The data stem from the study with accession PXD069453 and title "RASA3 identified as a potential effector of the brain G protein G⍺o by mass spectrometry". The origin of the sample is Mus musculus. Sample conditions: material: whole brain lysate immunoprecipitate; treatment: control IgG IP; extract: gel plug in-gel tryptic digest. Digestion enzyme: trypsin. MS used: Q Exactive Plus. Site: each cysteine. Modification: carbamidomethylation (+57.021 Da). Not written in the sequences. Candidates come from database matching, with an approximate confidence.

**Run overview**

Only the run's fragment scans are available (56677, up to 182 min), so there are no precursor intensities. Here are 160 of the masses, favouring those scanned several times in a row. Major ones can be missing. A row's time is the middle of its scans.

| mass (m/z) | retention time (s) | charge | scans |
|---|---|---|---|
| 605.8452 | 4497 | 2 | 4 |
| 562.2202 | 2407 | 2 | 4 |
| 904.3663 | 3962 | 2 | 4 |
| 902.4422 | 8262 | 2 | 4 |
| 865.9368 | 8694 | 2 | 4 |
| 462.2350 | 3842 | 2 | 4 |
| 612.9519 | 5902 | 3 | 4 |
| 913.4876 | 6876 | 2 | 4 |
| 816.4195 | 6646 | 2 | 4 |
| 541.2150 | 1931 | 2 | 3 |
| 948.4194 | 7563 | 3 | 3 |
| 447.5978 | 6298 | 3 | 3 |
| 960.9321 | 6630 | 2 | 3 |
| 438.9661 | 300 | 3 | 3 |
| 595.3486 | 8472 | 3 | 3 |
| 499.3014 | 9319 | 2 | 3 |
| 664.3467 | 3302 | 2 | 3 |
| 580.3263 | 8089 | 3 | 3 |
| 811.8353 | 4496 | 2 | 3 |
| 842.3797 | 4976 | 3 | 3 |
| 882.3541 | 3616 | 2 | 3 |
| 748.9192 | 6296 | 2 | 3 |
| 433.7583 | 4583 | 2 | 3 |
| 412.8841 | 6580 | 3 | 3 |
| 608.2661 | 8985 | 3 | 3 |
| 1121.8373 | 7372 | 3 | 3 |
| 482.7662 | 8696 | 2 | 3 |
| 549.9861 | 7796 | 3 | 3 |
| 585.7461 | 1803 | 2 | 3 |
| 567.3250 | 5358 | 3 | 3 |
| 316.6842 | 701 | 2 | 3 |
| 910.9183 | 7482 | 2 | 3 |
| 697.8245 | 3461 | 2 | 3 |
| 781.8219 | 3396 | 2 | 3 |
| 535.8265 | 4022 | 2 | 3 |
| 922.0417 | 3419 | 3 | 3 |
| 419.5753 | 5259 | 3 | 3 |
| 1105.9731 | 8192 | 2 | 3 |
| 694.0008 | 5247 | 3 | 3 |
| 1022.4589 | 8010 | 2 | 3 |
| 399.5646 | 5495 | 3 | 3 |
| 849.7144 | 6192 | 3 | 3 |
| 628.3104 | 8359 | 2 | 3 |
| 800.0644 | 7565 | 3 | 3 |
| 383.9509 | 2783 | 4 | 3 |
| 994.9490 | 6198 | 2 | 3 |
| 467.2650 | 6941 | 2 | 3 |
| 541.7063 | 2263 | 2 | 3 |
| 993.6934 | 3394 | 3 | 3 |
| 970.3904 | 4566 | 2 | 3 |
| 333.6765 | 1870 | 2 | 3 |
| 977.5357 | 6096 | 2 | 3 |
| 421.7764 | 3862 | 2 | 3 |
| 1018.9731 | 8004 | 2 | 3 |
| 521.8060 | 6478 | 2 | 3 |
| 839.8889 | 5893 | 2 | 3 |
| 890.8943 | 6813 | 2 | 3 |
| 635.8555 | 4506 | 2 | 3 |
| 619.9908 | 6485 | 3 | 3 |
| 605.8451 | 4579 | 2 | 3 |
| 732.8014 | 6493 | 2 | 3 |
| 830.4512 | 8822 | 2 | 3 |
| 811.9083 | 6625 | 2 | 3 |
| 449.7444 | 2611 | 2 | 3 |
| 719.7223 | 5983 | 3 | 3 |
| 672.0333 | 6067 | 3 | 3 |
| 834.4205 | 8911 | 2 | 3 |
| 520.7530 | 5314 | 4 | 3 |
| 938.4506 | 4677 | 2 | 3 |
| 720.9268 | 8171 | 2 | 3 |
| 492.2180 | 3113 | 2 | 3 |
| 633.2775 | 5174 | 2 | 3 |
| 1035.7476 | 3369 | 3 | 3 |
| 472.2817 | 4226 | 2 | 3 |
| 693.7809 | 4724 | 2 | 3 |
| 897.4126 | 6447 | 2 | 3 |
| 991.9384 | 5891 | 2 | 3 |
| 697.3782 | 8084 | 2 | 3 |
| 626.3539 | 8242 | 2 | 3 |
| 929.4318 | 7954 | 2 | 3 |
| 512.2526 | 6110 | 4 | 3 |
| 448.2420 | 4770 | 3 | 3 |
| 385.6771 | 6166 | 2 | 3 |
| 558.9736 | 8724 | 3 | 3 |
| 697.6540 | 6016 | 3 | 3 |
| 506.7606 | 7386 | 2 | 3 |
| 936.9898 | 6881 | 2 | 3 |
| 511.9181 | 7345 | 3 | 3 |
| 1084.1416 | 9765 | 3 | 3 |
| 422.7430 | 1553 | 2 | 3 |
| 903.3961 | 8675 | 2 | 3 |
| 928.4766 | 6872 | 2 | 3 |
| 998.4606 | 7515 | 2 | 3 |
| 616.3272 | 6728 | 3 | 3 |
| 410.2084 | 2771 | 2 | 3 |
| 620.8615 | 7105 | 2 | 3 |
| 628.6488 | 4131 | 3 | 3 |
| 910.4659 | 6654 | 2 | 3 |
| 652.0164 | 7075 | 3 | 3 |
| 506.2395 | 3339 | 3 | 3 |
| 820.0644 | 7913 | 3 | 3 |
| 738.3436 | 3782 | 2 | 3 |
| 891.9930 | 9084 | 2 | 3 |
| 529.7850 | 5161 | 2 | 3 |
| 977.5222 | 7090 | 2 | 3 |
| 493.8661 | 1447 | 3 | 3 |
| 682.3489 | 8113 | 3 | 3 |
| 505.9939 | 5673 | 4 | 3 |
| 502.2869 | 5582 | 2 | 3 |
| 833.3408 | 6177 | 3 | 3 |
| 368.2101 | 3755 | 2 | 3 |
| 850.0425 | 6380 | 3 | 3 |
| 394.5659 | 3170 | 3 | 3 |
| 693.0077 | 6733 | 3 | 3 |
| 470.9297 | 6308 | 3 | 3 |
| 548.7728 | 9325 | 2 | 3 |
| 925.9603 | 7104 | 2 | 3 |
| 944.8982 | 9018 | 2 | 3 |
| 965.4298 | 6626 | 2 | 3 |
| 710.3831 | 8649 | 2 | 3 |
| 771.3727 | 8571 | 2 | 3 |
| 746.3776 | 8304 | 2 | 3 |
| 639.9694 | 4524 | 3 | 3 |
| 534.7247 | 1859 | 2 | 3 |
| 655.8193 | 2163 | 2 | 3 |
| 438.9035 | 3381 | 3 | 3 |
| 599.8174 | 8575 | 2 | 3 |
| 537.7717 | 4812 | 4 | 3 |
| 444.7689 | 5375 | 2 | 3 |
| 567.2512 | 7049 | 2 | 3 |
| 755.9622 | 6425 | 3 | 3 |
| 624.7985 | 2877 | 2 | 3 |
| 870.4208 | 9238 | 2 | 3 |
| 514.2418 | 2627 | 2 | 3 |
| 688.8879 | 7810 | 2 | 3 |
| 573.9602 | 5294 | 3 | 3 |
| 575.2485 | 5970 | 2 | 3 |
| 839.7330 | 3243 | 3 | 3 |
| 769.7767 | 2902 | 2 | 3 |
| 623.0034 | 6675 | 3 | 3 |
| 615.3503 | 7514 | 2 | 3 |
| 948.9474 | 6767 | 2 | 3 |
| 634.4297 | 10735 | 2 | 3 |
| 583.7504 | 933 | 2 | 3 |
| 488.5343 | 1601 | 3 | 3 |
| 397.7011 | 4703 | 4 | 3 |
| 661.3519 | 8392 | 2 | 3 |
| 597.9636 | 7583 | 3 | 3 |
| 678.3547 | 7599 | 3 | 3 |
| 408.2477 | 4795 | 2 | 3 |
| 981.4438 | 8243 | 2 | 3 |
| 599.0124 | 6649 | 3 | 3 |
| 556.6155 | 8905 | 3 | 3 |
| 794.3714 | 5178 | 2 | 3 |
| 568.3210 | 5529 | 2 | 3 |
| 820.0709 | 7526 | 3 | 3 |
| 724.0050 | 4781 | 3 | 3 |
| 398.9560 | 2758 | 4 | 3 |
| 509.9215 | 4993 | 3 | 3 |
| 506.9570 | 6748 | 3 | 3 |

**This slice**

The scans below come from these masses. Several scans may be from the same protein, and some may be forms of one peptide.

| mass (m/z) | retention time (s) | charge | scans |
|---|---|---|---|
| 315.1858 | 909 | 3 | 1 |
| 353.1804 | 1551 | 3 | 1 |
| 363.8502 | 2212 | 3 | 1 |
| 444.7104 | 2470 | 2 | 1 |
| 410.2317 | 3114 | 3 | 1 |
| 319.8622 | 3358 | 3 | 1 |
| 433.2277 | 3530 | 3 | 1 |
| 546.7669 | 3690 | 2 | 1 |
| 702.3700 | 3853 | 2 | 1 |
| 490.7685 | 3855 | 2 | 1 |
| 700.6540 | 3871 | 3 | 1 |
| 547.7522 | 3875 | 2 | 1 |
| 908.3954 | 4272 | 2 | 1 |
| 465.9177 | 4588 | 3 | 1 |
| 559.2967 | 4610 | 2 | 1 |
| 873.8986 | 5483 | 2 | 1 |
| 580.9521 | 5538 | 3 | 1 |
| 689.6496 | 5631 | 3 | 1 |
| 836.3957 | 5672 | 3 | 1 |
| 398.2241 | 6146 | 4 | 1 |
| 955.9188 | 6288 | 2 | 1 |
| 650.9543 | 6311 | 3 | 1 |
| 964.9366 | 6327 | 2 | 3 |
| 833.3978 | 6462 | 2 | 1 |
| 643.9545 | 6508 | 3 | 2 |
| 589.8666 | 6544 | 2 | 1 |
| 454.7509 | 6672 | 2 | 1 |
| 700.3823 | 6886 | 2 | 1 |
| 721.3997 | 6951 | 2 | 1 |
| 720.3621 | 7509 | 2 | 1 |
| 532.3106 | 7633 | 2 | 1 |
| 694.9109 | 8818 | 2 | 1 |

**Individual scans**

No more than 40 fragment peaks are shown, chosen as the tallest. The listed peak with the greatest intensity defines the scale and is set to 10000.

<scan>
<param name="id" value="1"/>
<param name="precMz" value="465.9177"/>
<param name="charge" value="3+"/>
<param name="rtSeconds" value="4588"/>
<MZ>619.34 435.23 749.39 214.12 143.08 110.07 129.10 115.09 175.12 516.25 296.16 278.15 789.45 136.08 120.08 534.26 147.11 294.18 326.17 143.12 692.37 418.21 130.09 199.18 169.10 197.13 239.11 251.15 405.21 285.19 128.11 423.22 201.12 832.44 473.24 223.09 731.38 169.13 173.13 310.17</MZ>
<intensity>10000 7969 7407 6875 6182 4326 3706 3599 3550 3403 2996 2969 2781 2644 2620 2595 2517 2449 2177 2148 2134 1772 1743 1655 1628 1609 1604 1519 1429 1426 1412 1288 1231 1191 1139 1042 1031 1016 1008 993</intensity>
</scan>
Assignment: HTPPTIGGSLPYR
Estimated confidence: confident
Annotated peaks: immonium H 110.07 | immonium Y 136.08 | y1 175.12 | b2 239.11 | internal TPP-H2O 278.15 | internal TPP 296.16 | y3-NH3 418.21 | y3 435.23 | b5-H2O 516.25 | b5 534.26 | y6 692.37 | y7-H2O 731.38 | y7 749.39

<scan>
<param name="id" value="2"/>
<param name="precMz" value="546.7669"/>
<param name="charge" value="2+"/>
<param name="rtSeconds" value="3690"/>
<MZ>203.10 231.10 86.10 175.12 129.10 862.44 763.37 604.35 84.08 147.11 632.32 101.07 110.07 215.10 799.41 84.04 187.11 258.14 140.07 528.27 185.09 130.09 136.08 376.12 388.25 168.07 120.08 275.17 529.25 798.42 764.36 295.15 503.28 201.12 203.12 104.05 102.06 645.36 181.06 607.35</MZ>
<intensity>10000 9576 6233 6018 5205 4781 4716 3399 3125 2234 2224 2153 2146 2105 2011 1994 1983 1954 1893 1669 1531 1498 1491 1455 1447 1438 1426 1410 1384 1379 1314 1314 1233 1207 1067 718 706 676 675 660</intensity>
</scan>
Assignment: TEVMEDLQK
Estimated confidence: confident
Annotated peaks: immonium E-H2O 84.04 | immonium K-NH3 84.08 | immonium L/I 86.10 | immonium Q 101.07 | immonium E 102.06 | immonium M 104.05 | y1-H2O 129.10 | y1-NH3 130.09 | y1 147.11 | a2 203.10 | b2 231.10 | y2-NH3 258.14 | y2 275.17 | internal MED 376.12 | y3 388.25 | y4 503.28 | y5 632.32 | y6 763.37 | y7 862.44

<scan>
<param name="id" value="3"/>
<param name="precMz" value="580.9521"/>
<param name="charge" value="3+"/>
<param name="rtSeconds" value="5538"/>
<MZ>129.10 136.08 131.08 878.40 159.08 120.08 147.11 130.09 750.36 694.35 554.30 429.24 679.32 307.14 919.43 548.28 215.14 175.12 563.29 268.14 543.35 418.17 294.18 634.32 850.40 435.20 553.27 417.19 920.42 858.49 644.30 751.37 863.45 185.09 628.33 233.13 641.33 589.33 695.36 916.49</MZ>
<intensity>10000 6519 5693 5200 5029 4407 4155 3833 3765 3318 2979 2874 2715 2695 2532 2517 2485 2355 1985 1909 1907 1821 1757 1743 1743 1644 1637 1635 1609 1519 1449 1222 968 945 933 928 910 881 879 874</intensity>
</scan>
Assignment: ETRQEYALAMIQCK
Estimated confidence: confident
Annotated peaks: y1-H2O 129.10 | y1-NH3 130.09 | immonium Y 136.08 | y1 147.11 | y2 307.14 | y3-H2O 417.19 | y3-NH3 418.17 | y3 435.20 | y4 548.28 | b5 644.30 | y5 679.32 | y6 750.36 | a7 850.40 | y7 863.45 | b7 878.40

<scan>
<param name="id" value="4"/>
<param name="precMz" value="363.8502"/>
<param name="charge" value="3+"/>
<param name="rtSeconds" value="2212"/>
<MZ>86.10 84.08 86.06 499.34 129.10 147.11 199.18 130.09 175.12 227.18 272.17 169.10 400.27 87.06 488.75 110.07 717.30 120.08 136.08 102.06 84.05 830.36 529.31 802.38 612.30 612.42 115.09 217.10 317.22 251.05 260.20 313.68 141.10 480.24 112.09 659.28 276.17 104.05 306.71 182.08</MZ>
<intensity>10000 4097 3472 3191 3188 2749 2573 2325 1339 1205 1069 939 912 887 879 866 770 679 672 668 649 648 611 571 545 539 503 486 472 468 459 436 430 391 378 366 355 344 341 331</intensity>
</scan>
Assignment: (+42.01)-AMREENGLK
Estimated confidence: fairly confident
Annotated peaks: immonium E-H2O 84.05 | immonium K-NH3 84.08 | a1 86.06 | immonium L/I 86.10 | immonium N 87.06 | immonium E 102.06 | immonium M 104.05 | immonium R-NH3 112.09 | y1-H2O 129.10 | y1-NH3 130.09 | y1 147.11 | a2 217.10 | y2 260.20 | y3 317.22 | y8-NH3++ 480.24 | y8++ 488.75 | b5 659.28

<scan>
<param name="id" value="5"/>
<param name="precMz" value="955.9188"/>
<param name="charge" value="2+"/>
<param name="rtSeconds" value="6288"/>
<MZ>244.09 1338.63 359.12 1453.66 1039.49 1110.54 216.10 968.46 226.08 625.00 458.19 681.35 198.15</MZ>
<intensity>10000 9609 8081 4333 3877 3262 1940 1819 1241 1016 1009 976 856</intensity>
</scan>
Assignment: NEDVDPMAASAEYELEK
Estimated confidence: confident
Annotated peaks: a2 216.10 | b2-H2O 226.08 | b2 244.09 | b3 359.12 | b4 458.19 | y5 681.35 | y8 968.46 | y9 1039.49 | y10 1110.54 | y12 1338.63 | y13 1453.66

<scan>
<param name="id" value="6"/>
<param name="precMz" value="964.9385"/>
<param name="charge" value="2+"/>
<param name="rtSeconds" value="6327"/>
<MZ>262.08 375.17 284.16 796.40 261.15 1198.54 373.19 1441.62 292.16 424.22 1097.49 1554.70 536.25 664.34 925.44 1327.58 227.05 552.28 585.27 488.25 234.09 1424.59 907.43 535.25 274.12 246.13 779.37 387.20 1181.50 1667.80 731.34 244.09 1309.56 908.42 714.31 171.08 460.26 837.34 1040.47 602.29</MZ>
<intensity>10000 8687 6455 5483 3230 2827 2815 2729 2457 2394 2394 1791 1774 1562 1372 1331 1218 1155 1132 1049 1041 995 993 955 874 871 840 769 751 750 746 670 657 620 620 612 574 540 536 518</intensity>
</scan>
Assignment: TCLLNETGDEPFQYKN
Estimated confidence: confident
Annotated peaks: a2 234.09 | internal NE 244.09 | internal CL-CO 246.13 | y2 261.15 | b2 262.08 | internal CL 274.12 | internal YK 292.16 | internal PFQ 373.19 | b3 375.17 | internal CLL 387.20 | y3 424.22 | a4 460.26 | b4 488.25 | y4-NH3 535.25 | internal PFQY 536.25 | y4 552.28 | b5-NH3 585.27 | b5 602.29 | internal PFQYK 664.34 | b6-NH3 714.31 | b6 731.34 | y6-NH3 779.37 | y6 796.40 | y7-H2O 907.43 | y7 925.44 | y8 1040.47 | y9 1097.49 | y10-NH3 1181.50 | y10 1198.54 | y11-H2O 1309.56 | y11 1327.58 | y12-NH3 1424.59 | y12 1441.62 | y13 1554.70 | y14 1667.80

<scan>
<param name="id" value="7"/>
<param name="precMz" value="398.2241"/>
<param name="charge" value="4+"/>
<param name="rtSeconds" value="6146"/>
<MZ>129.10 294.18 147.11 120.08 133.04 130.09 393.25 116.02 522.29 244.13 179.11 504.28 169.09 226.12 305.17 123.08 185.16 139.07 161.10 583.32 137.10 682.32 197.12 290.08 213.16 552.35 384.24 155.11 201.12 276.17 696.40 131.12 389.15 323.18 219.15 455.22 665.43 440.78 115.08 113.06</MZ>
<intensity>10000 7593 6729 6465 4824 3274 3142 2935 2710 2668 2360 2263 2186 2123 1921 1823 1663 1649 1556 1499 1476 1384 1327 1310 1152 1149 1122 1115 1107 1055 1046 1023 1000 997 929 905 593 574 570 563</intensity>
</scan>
Assignment: KDPNKLVLCEVFK
Estimated confidence: confident
Annotated peaks: immonium F 120.08 | y1-H2O 129.10 | y1-NH3 130.09 | immonium C(cam) 133.04 | y1 147.11 | internal LV-CO 185.16 | internal LV 213.16 | b2-H2O 226.12 | b2 244.13 | y2-H2O 276.17 | internal CE 290.08 | y2 294.18 | internal CEV 389.15 | y3 393.25 | b4 455.22 | y8++ 504.28 | y4 522.29 | internal PNKLV 552.35 | b5 583.32 | internal PNKLVL 665.43 | y5 682.32 | b6 696.40

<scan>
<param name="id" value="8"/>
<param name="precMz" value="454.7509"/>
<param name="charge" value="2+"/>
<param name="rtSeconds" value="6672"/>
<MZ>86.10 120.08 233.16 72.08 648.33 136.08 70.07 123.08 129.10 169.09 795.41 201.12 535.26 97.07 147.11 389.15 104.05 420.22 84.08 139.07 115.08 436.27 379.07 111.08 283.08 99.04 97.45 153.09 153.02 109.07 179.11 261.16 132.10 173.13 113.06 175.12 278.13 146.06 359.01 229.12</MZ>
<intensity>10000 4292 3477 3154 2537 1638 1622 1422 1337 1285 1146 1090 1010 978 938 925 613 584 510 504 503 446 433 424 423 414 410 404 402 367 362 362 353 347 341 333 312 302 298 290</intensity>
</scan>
Assignment: LFLDCLK
Estimated confidence: fairly confident
Annotated peaks: immonium K-NH3 84.08 | immonium L/I 86.10 | immonium F 120.08 | y1-H2O 129.10 | y1 147.11 | internal LD-CO 201.12 | internal LD 229.12 | a2 233.16 | b2 261.16 | internal LDC 389.15 | y3 420.22 | y4 535.26 | y5 648.33 | y6 795.41

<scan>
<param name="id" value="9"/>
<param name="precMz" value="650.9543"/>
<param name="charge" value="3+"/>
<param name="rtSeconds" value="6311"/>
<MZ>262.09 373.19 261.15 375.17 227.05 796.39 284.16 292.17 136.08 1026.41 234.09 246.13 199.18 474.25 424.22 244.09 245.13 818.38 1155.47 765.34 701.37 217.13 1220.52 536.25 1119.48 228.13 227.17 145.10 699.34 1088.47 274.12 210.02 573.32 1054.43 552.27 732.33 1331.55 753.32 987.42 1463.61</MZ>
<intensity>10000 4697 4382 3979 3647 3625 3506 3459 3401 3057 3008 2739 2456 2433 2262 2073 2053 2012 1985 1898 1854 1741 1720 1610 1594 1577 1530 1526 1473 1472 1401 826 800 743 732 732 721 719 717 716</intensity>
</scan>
Against scan 6, this peptide measures about 21.98 Da heavier. Shared peaks include scan 6's b2, b3, y2, y3, y4 and y6. Shifted by that mass: scan 6's y9 to 1119.48, y10 to 1220.52, y12 to 1463.61.
Assignment: TCLLNETGDEPFQYKN and a sodium ion in place of a proton (+21.982 Da), position not fixed by the fragments
Estimated confidence: fairly confident
Annotated peaks: immonium Y 136.08 | internal LL-CO 199.18 | internal PF-CO 217.13 | internal LL 227.17 | internal LN 228.13 | a2 234.09 | internal NE 244.09 | internal PF 245.13 | internal CL-CO 246.13 | y2 261.15 | b2 262.09 | internal CL 274.12 | internal YK 292.17 | internal PFQ 373.19 | b3 375.17 | y3 424.22 | internal PFQY 536.25 | y4 552.27 | y5 699.34 | y6 796.39 | b9 1026.41 | y9 1119.48 | b10 1155.47 | y10 1220.52 | y11-H2O 1331.55 | y12 1463.61

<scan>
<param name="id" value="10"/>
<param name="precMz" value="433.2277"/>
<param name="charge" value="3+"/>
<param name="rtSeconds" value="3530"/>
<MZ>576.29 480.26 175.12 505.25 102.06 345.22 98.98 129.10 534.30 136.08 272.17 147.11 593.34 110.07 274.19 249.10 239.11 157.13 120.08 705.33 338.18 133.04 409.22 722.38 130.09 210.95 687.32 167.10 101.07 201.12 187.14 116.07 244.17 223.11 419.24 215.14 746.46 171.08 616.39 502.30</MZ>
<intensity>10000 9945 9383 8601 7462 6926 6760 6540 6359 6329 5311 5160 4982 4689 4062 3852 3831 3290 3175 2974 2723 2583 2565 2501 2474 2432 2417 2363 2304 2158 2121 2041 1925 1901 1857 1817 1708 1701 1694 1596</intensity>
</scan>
Assignment: THVAALEACAVR
Estimated confidence: confident
Annotated peaks: immonium E 102.06 | immonium H 110.07 | immonium C(cam) 133.04 | y1 175.12 | b2 239.11 | y2 274.19 | b3 338.18 | y3 345.22 | b4 409.22 | b5 480.26 | y4 505.25 | y5 576.29 | b6 593.34 | y6-H2O 687.32 | y6 705.33 | b7 722.38

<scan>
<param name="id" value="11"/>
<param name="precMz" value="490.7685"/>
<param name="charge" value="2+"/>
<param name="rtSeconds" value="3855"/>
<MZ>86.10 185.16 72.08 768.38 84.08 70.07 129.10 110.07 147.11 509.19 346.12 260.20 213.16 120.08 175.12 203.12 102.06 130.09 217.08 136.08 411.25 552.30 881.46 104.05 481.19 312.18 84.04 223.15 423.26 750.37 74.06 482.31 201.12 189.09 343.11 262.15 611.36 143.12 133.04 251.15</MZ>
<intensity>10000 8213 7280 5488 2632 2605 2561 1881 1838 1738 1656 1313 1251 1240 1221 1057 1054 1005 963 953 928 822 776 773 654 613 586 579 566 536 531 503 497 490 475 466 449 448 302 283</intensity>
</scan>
Assignment: VISEEYIK
Estimated confidence: confident
Annotated peaks: immonium V 72.08 | immonium E-H2O 84.04 | immonium K-NH3 84.08 | immonium L/I 86.10 | immonium E 102.06 | y1-H2O 129.10 | y1-NH3 130.09 | immonium Y 136.08 | y1 147.11 | a2 185.16 | internal SE-CO 189.09 | internal IS 201.12 | b2 213.16 | internal SE 217.08 | y2 260.20 | internal SEE 346.12 | y3 423.26 | internal SEEY 509.19 | y4 552.30 | y6-H2O 750.37 | y6 768.38 | y7 881.46

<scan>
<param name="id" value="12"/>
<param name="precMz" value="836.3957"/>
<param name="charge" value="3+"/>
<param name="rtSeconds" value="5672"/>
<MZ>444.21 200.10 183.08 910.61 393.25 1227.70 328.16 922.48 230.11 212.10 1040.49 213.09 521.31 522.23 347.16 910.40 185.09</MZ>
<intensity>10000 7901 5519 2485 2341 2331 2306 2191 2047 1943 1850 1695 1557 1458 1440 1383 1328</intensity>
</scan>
Assignment: AQQTPTEDDNEDLKCQLQFVK
Estimated confidence: fairly confident
Annotated peaks: b2-NH3 183.08 | b2 200.10 | internal QT-H2O 212.10 | internal QT 230.11 | b3 328.16 | y3 393.25 | y4 521.31 | y7 922.48

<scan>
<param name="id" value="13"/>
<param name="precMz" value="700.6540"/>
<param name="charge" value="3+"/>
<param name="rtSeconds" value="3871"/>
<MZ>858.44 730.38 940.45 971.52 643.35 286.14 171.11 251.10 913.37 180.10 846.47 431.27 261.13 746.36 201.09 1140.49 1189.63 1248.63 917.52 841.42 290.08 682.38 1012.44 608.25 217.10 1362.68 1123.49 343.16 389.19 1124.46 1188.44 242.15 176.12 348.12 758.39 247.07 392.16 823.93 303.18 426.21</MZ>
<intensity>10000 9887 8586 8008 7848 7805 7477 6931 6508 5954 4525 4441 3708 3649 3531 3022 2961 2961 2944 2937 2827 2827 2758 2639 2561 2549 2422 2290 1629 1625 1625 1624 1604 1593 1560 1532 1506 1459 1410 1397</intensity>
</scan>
Assignment: VADYCENNYIQSPDKQR
Estimated confidence: confident
Annotated peaks: b2 171.11 | internal IQ 242.15 | b3 286.14 | internal CE 290.08 | y2 303.18 | internal NNY 392.16 | y3 431.27 | y5 643.35 | y6 730.38 | y12++ 746.36 | y7-NH3 841.42 | y7 858.44 | y8 971.52 | y10 1248.63 | y11 1362.68

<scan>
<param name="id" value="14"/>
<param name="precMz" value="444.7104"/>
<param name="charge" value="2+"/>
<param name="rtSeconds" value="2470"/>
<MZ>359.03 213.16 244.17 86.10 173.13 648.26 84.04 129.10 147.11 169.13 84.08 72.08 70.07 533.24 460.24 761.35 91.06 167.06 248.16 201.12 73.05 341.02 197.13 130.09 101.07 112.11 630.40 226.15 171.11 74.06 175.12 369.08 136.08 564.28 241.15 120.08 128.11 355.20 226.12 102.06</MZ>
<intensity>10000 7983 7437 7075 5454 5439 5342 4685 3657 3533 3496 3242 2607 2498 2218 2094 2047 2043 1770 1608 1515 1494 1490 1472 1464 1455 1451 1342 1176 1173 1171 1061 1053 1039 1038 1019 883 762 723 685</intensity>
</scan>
Assignment: (+26.02)-TLDCEPK
Estimated confidence: fairly confident
Annotated peaks: immonium P 70.07 | immonium T 74.06 | immonium E-H2O 84.04 | immonium K-NH3 84.08 | immonium L/I 86.10 | immonium E 102.06 | y1-H2O 129.10 | y1-NH3 130.09 | y1 147.11 | a2 213.16 | y2-H2O 226.15 | b2 241.15 | y2 244.17 | y3-H2O 355.20 | y4 533.24 | y5 648.26 | y6 761.35

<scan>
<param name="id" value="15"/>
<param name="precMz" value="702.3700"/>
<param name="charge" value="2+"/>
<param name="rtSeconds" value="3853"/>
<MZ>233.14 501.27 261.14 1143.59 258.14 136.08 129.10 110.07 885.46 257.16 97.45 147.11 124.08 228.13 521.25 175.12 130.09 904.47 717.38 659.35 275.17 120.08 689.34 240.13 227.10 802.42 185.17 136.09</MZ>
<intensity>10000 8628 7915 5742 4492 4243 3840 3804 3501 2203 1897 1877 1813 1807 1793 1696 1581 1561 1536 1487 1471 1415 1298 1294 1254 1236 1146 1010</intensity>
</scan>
Assignment: (+26.02)-PHPYPALTPEQK
Estimated confidence: fairly confident
Annotated peaks: immonium H 110.07 | b1 124.08 | y1-H2O 129.10 | y1-NH3 130.09 | immonium Y 136.08 | y1 147.11 | internal PE 227.10 | a2 233.14 | y2-H2O 257.16 | y2-NH3 258.14 | b2 261.14 | y2 275.17 | y4 501.27 | b4 521.25 | b6 689.34 | b7 802.42 | b8-H2O 885.46 | y10 1143.59

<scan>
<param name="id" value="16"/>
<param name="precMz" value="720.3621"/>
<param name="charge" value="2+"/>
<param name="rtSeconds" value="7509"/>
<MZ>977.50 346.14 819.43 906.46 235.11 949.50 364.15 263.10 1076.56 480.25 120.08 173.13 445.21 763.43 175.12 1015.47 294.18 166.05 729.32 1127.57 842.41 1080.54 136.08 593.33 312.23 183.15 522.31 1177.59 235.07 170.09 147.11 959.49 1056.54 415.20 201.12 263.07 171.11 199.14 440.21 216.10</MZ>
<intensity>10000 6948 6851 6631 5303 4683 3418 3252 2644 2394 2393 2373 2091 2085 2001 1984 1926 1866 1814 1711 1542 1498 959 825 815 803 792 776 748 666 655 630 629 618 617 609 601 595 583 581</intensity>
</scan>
Assignment: DFTVASPAEFVTR
Estimated confidence: confident
Annotated peaks: immonium F 120.08 | internal VA 171.11 | internal TV-CO 173.13 | y1 175.12 | internal TV 201.12 | a2 235.11 | b2 263.10 | b3-H2O 346.14 | b3 364.15 | b4-H2O 445.21 | y9-H2O++ 480.25 | y4 522.31 | y7 819.43 | y8 906.46 | y9-H2O 959.49 | y9 977.50 | y10 1076.56

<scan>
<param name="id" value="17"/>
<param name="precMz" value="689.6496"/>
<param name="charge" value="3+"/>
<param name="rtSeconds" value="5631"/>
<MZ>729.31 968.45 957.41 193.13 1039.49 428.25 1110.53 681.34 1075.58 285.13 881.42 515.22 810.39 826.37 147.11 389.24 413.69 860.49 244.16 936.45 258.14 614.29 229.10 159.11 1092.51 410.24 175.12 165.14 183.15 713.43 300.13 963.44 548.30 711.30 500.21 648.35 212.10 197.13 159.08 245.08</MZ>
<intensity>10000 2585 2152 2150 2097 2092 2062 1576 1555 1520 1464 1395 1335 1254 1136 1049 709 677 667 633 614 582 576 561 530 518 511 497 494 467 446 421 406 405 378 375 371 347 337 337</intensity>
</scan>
Against scan 5, this peptide measures about 156.10 Da heavier. Shared peaks include scan 5's y5, y8, y9 and y10. Moved by the same mass: that scan's b3 to 515.22 (b4 here), b4 to 614.29 (b5 here).
Assignment: RNEDVDPMAASAEYELEK
Estimated confidence: confident
Annotated peaks: y1 147.11 | internal AS 159.08 | internal PM 229.10 | internal ED 245.08 | y2-H2O 258.14 | y3 389.24 | b7++ 413.69 | b4 515.22 | b5 614.29 | y5 681.34 | b6-H2O 711.30 | b6 729.31 | y6 810.39 | b7 826.37 | y7 881.42 | b8 957.41 | y8 968.45 | y9 1039.49 | y10-H2O 1092.51 | y10 1110.53

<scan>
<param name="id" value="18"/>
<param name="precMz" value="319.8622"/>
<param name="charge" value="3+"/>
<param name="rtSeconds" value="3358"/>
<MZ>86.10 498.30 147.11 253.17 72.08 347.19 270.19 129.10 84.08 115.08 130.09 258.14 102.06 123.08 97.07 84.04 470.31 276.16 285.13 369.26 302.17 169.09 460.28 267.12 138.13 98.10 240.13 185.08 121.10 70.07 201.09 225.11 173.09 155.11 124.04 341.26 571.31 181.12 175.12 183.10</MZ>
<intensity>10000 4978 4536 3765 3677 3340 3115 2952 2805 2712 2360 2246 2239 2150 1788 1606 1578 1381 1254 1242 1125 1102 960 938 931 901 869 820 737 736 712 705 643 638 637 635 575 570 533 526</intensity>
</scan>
Assignment: LRVELAEK
Estimated confidence: fairly confident
Annotated peaks: immonium V 72.08 | immonium E-H2O 84.04 | immonium K-NH3 84.08 | immonium L/I 86.10 | immonium E 102.06 | y1-H2O 129.10 | y1-NH3 130.09 | y1 147.11 | internal AE-CO 173.09 | internal AE 201.09 | b2-NH3 253.17 | y2-H2O 258.14 | b2 270.19 | y2 276.16 | a3 341.26 | y3 347.19 | b3 369.26 | y4 460.28 | a4 470.31 | b4 498.30 | y5-H2O 571.31

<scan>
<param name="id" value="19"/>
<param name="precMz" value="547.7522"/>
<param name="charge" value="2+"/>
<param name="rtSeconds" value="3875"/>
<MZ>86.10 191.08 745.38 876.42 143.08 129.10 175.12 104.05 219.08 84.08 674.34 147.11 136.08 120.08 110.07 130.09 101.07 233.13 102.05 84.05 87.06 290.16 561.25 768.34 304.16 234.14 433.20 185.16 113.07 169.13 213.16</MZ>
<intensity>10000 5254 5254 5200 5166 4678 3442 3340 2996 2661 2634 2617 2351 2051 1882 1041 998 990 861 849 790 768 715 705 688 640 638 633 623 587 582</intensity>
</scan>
Assignment: SMMALQEER
Estimated confidence: confident
Annotated peaks: immonium E-H2O 84.05 | immonium L/I 86.10 | immonium Q 101.07 | immonium E 102.05 | immonium M 104.05 | y1 175.12 | a2 191.08 | b2 219.08 | y2 304.16 | y3 433.20 | y4 561.25 | y5 674.34 | y6 745.38 | y7 876.42

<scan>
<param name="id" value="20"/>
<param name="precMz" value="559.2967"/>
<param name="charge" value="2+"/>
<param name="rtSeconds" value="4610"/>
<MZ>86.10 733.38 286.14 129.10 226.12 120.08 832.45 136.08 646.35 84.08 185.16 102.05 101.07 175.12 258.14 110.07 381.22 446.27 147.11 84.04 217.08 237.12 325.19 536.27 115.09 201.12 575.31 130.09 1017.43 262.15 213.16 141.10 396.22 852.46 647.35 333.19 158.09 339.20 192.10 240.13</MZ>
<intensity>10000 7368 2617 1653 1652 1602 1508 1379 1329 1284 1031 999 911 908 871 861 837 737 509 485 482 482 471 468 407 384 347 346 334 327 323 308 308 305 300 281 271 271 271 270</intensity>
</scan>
Assignment: GDLVSAEIASR
Estimated confidence: confident
Annotated peaks: immonium E-H2O 84.04 | immonium L/I 86.10 | immonium E 102.05 | y1-NH3 158.09 | y1 175.12 | internal LV-CO 185.16 | internal LV 213.16 | a3 258.14 | y2 262.15 | b3 286.14 | y3 333.19 | y4 446.27 | y5 575.31 | y6 646.35 | y7 733.38 | y8 832.45

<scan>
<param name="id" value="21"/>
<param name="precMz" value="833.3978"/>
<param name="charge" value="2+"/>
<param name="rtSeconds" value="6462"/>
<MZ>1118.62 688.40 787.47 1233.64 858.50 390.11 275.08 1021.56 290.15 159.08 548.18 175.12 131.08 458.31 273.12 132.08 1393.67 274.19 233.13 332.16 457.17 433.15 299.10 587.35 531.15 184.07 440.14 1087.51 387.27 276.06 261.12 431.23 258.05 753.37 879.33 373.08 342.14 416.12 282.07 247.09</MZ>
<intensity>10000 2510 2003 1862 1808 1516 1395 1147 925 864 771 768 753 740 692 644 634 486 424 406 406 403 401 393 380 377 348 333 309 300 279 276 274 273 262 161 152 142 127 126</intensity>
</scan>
Assignment: SANCDPYAVTEAIVR
Estimated confidence: confident
Annotated peaks: a2 131.08 | b2 159.08 | y1 175.12 | internal PY-CO 233.13 | internal NC-CO 247.09 | internal PY 261.12 | b3 273.12 | y2 274.19 | internal NC 275.08 | internal CD 276.06 | internal PYA 332.16 | y3 387.27 | internal NCD 390.11 | b4-NH3 416.12 | internal PYAV 431.23 | b4 433.15 | y4 458.31 | b5-NH3 531.15 | b5 548.18 | y5 587.35 | y6 688.40 | y7 787.47 | y8 858.50 | b8 879.33 | y9 1021.56 | y10 1118.62 | y11 1233.64 | y12 1393.67

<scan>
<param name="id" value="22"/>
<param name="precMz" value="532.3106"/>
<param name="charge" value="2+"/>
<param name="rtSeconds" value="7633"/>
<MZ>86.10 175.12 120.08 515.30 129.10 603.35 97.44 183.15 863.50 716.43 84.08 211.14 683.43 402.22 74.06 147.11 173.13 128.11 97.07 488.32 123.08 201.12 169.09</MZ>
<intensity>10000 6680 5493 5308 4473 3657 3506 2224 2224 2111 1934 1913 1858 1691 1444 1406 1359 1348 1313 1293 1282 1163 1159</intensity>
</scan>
Assignment: VTFIDTVLR
Estimated confidence: fairly confident
Annotated peaks: immonium T 74.06 | immonium L/I 86.10 | immonium F 120.08 | a2 173.13 | y1 175.12 | b2 201.12 | y4 488.32 | y5 603.35 | y6 716.43 | y7 863.50

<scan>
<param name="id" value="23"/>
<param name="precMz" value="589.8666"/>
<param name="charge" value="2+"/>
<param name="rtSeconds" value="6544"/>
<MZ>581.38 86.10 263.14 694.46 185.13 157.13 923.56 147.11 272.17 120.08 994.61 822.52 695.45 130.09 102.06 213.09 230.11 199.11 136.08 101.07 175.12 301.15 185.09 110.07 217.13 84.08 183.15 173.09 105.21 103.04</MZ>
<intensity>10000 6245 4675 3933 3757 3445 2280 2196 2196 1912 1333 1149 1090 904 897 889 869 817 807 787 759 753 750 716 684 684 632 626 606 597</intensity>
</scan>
Assignment: ALATQLPVIPR
Estimated confidence: confident
Annotated peaks: immonium L/I 86.10 | immonium Q 101.07 | a2 157.13 | internal AT 173.09 | y1 175.12 | b2 185.13 | internal TQ 230.11 | y2 272.17 | y5 581.38 | y6 694.46 | y7 822.52 | y8 923.56 | y9 994.61

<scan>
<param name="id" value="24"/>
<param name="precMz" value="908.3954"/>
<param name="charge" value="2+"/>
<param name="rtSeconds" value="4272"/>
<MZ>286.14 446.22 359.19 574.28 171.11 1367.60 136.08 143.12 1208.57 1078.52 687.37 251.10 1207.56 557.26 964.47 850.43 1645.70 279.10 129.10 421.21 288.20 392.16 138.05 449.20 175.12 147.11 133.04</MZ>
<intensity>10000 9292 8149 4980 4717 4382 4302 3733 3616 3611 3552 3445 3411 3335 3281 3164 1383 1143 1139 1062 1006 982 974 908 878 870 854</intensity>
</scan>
Against scan 13, this peptide measures about 284.16 Da lighter. Recurring here: that scan's b2 and b3. Shifted by that mass: that scan's y3 to 147.11 (y1 here), y5 to 359.19 (y3 here), y6 to 446.22 (y4 here), y7 to 574.28 (y5 here), y8 to 687.37 (y6 here).
Assignment: VADYCENNYIQSPDK
Estimated confidence: confident
Annotated peaks: y1-H2O 129.10 | immonium C(cam) 133.04 | immonium Y 136.08 | a2 143.12 | y1 147.11 | b2 171.11 | internal DY-CO 251.10 | internal DY 279.10 | b3 286.14 | y3 359.19 | internal NNY 392.16 | a4 421.21 | y4 446.22 | b4 449.20 | y5-NH3 557.26 | y5 574.28 | y6 687.37 | y7 850.43 | y8 964.47 | y9 1078.52 | y10 1207.56 | y10 iso1 1208.57 | y11 1367.60 | y13 1645.70

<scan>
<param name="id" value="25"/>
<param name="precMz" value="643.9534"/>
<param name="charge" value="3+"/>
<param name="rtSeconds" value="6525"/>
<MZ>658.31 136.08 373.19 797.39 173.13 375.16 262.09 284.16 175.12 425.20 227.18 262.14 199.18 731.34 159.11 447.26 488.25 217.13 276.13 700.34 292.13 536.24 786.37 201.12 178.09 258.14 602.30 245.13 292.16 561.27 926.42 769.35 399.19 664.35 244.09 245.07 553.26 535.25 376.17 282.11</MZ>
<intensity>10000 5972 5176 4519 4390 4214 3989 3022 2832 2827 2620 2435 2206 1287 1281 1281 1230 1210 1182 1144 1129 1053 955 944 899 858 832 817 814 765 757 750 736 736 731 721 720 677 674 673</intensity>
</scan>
Compared with scan 6, the neutral mass is about 0.98 Da heavier. The peaks in common include scan 6's b2, b3, b4, b5 and b6. Shifted by that mass: that scan's y3 to 425.20, y4 to 553.26, y6 to 797.39, y7 to 926.42.
Assignment: TCLLNETGDEPFQYKN(+0.98)
Estimated confidence: confident
Annotated peaks: immonium Y 136.08 | internal LL-CO 199.18 | internal PF-CO 217.13 | internal LL 227.18 | internal NE 244.09 | internal DE 245.07 | internal PF 245.13 | b2 262.09 | y2 262.14 | internal FQ 276.13 | internal QY 292.13 | internal YK 292.16 | internal PFQ 373.19 | b3 375.16 | y6++ 399.19 | y3 425.20 | b4 488.25 | y4-H2O 535.25 | y4-NH3 536.24 | y4 553.26 | b5 602.30 | y5 700.34 | b6 731.34 | y13-H2O++ 769.35 | y6 797.39 | y7 926.42

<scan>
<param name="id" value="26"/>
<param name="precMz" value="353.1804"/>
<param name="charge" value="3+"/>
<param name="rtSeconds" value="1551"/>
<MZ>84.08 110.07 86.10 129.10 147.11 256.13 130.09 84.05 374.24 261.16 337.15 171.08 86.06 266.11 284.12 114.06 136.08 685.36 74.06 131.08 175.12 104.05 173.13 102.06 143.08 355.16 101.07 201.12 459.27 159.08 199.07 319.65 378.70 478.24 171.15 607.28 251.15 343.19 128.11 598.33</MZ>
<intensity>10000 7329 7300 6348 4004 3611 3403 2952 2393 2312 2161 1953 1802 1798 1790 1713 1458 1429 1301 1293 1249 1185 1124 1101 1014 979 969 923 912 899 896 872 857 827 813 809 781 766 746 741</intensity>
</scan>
Assignment: (+42.01)-ATSASSHLNK
Estimated confidence: confident
Annotated peaks: y1++ 74.06 | immonium K-NH3 84.08 | a1 86.06 | immonium L/I 86.10 | immonium H 110.07 | b1 114.06 | y1-H2O 129.10 | y1-NH3 130.09 | y2++ 131.08 | y1 147.11 | internal SA 159.08 | internal HL 251.15 | y2 261.16 | b3-H2O 284.12 | y6++ 343.19 | b4-H2O 355.16 | y3 374.24 | y7++ 378.70 | y5 598.33 | y6 685.36

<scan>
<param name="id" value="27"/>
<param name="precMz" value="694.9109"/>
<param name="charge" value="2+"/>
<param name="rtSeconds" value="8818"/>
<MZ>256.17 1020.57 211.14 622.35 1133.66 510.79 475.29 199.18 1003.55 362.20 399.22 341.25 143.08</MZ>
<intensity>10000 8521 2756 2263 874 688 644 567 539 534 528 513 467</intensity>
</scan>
Assignment: AAILPTSIFLTNK
Estimated confidence: confident
Annotated peaks: b2 143.08 | internal LP 211.14 | b3 256.17 | y3 362.20 | y4 475.29 | y9++ 510.79 | y5 622.35 | y9-NH3 1003.55 | y9 1020.57 | y10 1133.66

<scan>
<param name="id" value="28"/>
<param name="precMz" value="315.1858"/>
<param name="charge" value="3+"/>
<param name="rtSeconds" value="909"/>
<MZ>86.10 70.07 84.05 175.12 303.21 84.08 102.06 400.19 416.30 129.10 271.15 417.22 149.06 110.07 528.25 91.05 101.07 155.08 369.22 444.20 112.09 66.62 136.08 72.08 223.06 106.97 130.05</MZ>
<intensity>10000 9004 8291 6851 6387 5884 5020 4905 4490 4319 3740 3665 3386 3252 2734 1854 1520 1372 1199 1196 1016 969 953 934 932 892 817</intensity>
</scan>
Assignment: RNEQLKR
Estimated confidence: confident
Annotated peaks: immonium E-H2O 84.05 | immonium K-NH3 84.08 | immonium L/I 86.10 | immonium Q 101.07 | immonium E 102.06 | immonium R-NH3 112.09 | y1 175.12 | b2 271.15 | y2 303.21 | b3 400.19 | y3 416.30 | b4 528.25

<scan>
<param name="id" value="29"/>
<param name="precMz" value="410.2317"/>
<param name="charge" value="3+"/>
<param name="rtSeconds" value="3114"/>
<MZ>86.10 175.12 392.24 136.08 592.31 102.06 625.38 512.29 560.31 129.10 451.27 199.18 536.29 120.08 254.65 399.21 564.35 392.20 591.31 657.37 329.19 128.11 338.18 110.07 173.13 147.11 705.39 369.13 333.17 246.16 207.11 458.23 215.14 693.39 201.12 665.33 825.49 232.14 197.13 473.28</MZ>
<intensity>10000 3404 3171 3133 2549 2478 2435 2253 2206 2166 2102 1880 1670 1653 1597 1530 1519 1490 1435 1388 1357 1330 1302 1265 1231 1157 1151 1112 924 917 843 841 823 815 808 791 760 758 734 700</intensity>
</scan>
Assignment: IREHELLYR
Estimated confidence: confident
Annotated peaks: immonium L/I 86.10 | immonium E 102.06 | immonium H 110.07 | immonium Y 136.08 | y1 175.12 | b5++ 333.17 | y2 338.18 | y3 451.27 | b4 536.29 | y4 564.35 | b5 665.33 | y5 693.39

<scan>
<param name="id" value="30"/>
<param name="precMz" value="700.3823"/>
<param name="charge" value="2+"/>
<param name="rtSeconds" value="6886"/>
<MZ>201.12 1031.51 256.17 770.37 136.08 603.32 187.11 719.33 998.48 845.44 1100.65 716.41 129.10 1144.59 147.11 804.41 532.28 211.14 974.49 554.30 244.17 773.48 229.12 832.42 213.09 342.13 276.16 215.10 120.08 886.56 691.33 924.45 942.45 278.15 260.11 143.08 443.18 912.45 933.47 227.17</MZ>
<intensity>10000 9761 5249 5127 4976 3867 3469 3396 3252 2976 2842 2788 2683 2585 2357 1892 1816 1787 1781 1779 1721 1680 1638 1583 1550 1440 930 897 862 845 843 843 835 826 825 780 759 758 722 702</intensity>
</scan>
Assignment: AALLGEELASAAGAR
Estimated confidence: confident
Annotated peaks: b2 143.08 | b3 256.17 | y6 532.28 | y7 603.32 | y8 716.41 | y9 845.44 | y10 974.49 | y11 1031.51 | y12 1144.59

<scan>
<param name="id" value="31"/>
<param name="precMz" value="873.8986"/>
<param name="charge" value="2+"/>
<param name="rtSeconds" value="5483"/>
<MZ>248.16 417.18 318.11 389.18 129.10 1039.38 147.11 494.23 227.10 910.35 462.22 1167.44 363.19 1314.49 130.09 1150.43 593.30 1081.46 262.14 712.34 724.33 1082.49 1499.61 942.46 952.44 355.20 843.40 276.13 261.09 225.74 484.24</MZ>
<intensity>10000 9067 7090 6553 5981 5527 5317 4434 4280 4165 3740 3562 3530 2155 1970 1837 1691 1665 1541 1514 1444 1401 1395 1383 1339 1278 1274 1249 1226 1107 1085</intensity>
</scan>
Assignment: (-17.03)-QAEPEKEDIMVMDTK
Estimated confidence: confident
Annotated peaks: y1-H2O 129.10 | y1-NH3 130.09 | y1 147.11 | y2 248.16 | internal PEK 355.20 | y3 363.19 | internal EPEK 484.24 | y4 494.23 | y5 593.30 | y6 724.33 | y8 952.44

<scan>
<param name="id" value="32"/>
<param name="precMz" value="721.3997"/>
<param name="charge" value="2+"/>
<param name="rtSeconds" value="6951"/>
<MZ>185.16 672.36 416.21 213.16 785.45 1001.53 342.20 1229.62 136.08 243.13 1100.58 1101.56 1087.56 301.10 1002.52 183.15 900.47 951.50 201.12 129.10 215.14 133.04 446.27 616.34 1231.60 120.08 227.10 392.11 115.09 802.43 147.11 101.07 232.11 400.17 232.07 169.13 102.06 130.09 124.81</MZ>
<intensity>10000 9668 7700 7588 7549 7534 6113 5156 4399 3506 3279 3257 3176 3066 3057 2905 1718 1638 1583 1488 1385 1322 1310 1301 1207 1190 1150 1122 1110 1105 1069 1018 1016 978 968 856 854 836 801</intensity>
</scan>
Assignment: VLEVTDLPEGITR
Estimated confidence: confident
Annotated peaks: immonium E 102.06 | a2 185.16 | internal VT 201.12 | b2 213.16 | internal IT 215.14 | internal PE 227.10 | internal LE 243.13 | b3 342.20 | y4 446.27 | y6 672.36 | y7 785.45 | y8 900.47 | y9 1001.53 | y10 1100.58 | y11 1229.62

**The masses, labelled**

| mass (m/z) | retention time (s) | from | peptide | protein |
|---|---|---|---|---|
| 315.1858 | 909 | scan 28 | RNEQLKR | Ppp1r12a |
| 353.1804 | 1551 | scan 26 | (+42.01)-ATSASSHLNK | Glul |
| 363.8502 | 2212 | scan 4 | (+42.01)-AMREENGLK | Glul |
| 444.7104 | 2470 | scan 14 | (+26.02)-TLDCEPK | Glul |
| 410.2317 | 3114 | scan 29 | IREHELLYR | Mtcl3 |
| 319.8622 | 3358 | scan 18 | LRVELAEK | Myh10 |
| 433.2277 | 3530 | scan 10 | THVAALEACAVR | Lipt2 |
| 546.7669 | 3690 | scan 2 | TEVMEDLQK | Sik3 |
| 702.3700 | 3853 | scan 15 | (+26.02)-PHPYPALTPEQK | Aldoa |
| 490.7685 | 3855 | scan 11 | VISEEYIK | Amz2 |
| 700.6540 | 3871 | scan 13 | VADYCENNYIQSPDKQR | Abi2 |
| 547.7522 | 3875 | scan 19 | SMMALQEER | Ahi1 |
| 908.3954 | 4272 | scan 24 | VADYCENNYIQSPDK | Abi2 |
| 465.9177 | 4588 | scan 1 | HTPPTIGGSLPYR | Abi2 |
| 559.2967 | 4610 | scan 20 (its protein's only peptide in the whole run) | GDLVSAEIASR | Prrt1 (rests on one peptide) |
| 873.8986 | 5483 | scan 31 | (-17.03)-QAEPEKEDIMVMDTK | Itpr1 |
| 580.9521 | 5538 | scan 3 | ETRQEYALAMIQCK | Atp6v1h |
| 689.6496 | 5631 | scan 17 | RNEDVDPMAASAEYELEK | Ppp1r9b |
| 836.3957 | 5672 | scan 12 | AQQTPTEDDNEDLKCQLQFVK | Mtcl3 |
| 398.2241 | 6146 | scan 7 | KDPNKLVLCEVFK | Glul |
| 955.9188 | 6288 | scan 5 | NEDVDPMAASAEYELEK | Ppp1r9b |
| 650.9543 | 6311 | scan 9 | TCLLNETGDEPFQYKN and a sodium ion in place of a proton (+21.982 Da), position not fixed by the fragments | Glul |
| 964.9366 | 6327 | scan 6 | TCLLNETGDEPFQYKN | Glul |
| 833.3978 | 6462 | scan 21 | SANCDPYAVTEAIVR | Glul |
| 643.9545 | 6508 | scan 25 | TCLLNETGDEPFQYKN(+0.98) | Glul |
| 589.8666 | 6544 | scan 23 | ALATQLPVIPR | Fahd2a |
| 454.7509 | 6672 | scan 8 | LFLDCLK | Zer1 |
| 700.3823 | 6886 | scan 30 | AALLGEELASAAGAR | Calcoco1 |
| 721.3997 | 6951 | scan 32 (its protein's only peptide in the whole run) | VLEVTDLPEGITR | R3hdm2 (rests on one peptide) |
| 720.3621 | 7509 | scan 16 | DFTVASPAEFVTR | Acaca (or a close relative) |
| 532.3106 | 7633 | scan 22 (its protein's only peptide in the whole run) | VTFIDTVLR | Atg2b (rests on one peptide) |
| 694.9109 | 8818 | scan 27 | AAILPTSIFLTNK | Prmt5 |

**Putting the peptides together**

- Scans 1, 13 and 24: 3 peptides of Abl interactor 2 (Abi2, P62484). These scans cover residues 29-45 and 293-305 of its 446 residues.
- Scans 4, 6, 7, 9, 14, 21, 25 and 26: 6 peptides of Glutamine synthetase (Glul, P15105). These scans cover residues 2-11, 46-52, 91-103, 260-268 and 343-373 of its 373 residues.
- Scans 5 and 17: 2 peptides of Neurabin-2 (Ppp1r9b, Q6R891). These scans cover residues 470-487 of its 817 residues.
- Scans 12 and 29: 2 peptides of Microtubule cross-linking factor 3 (Mtcl3, Q6NZL0). These scans cover residues 511-531 and 863-871 of its 945 residues.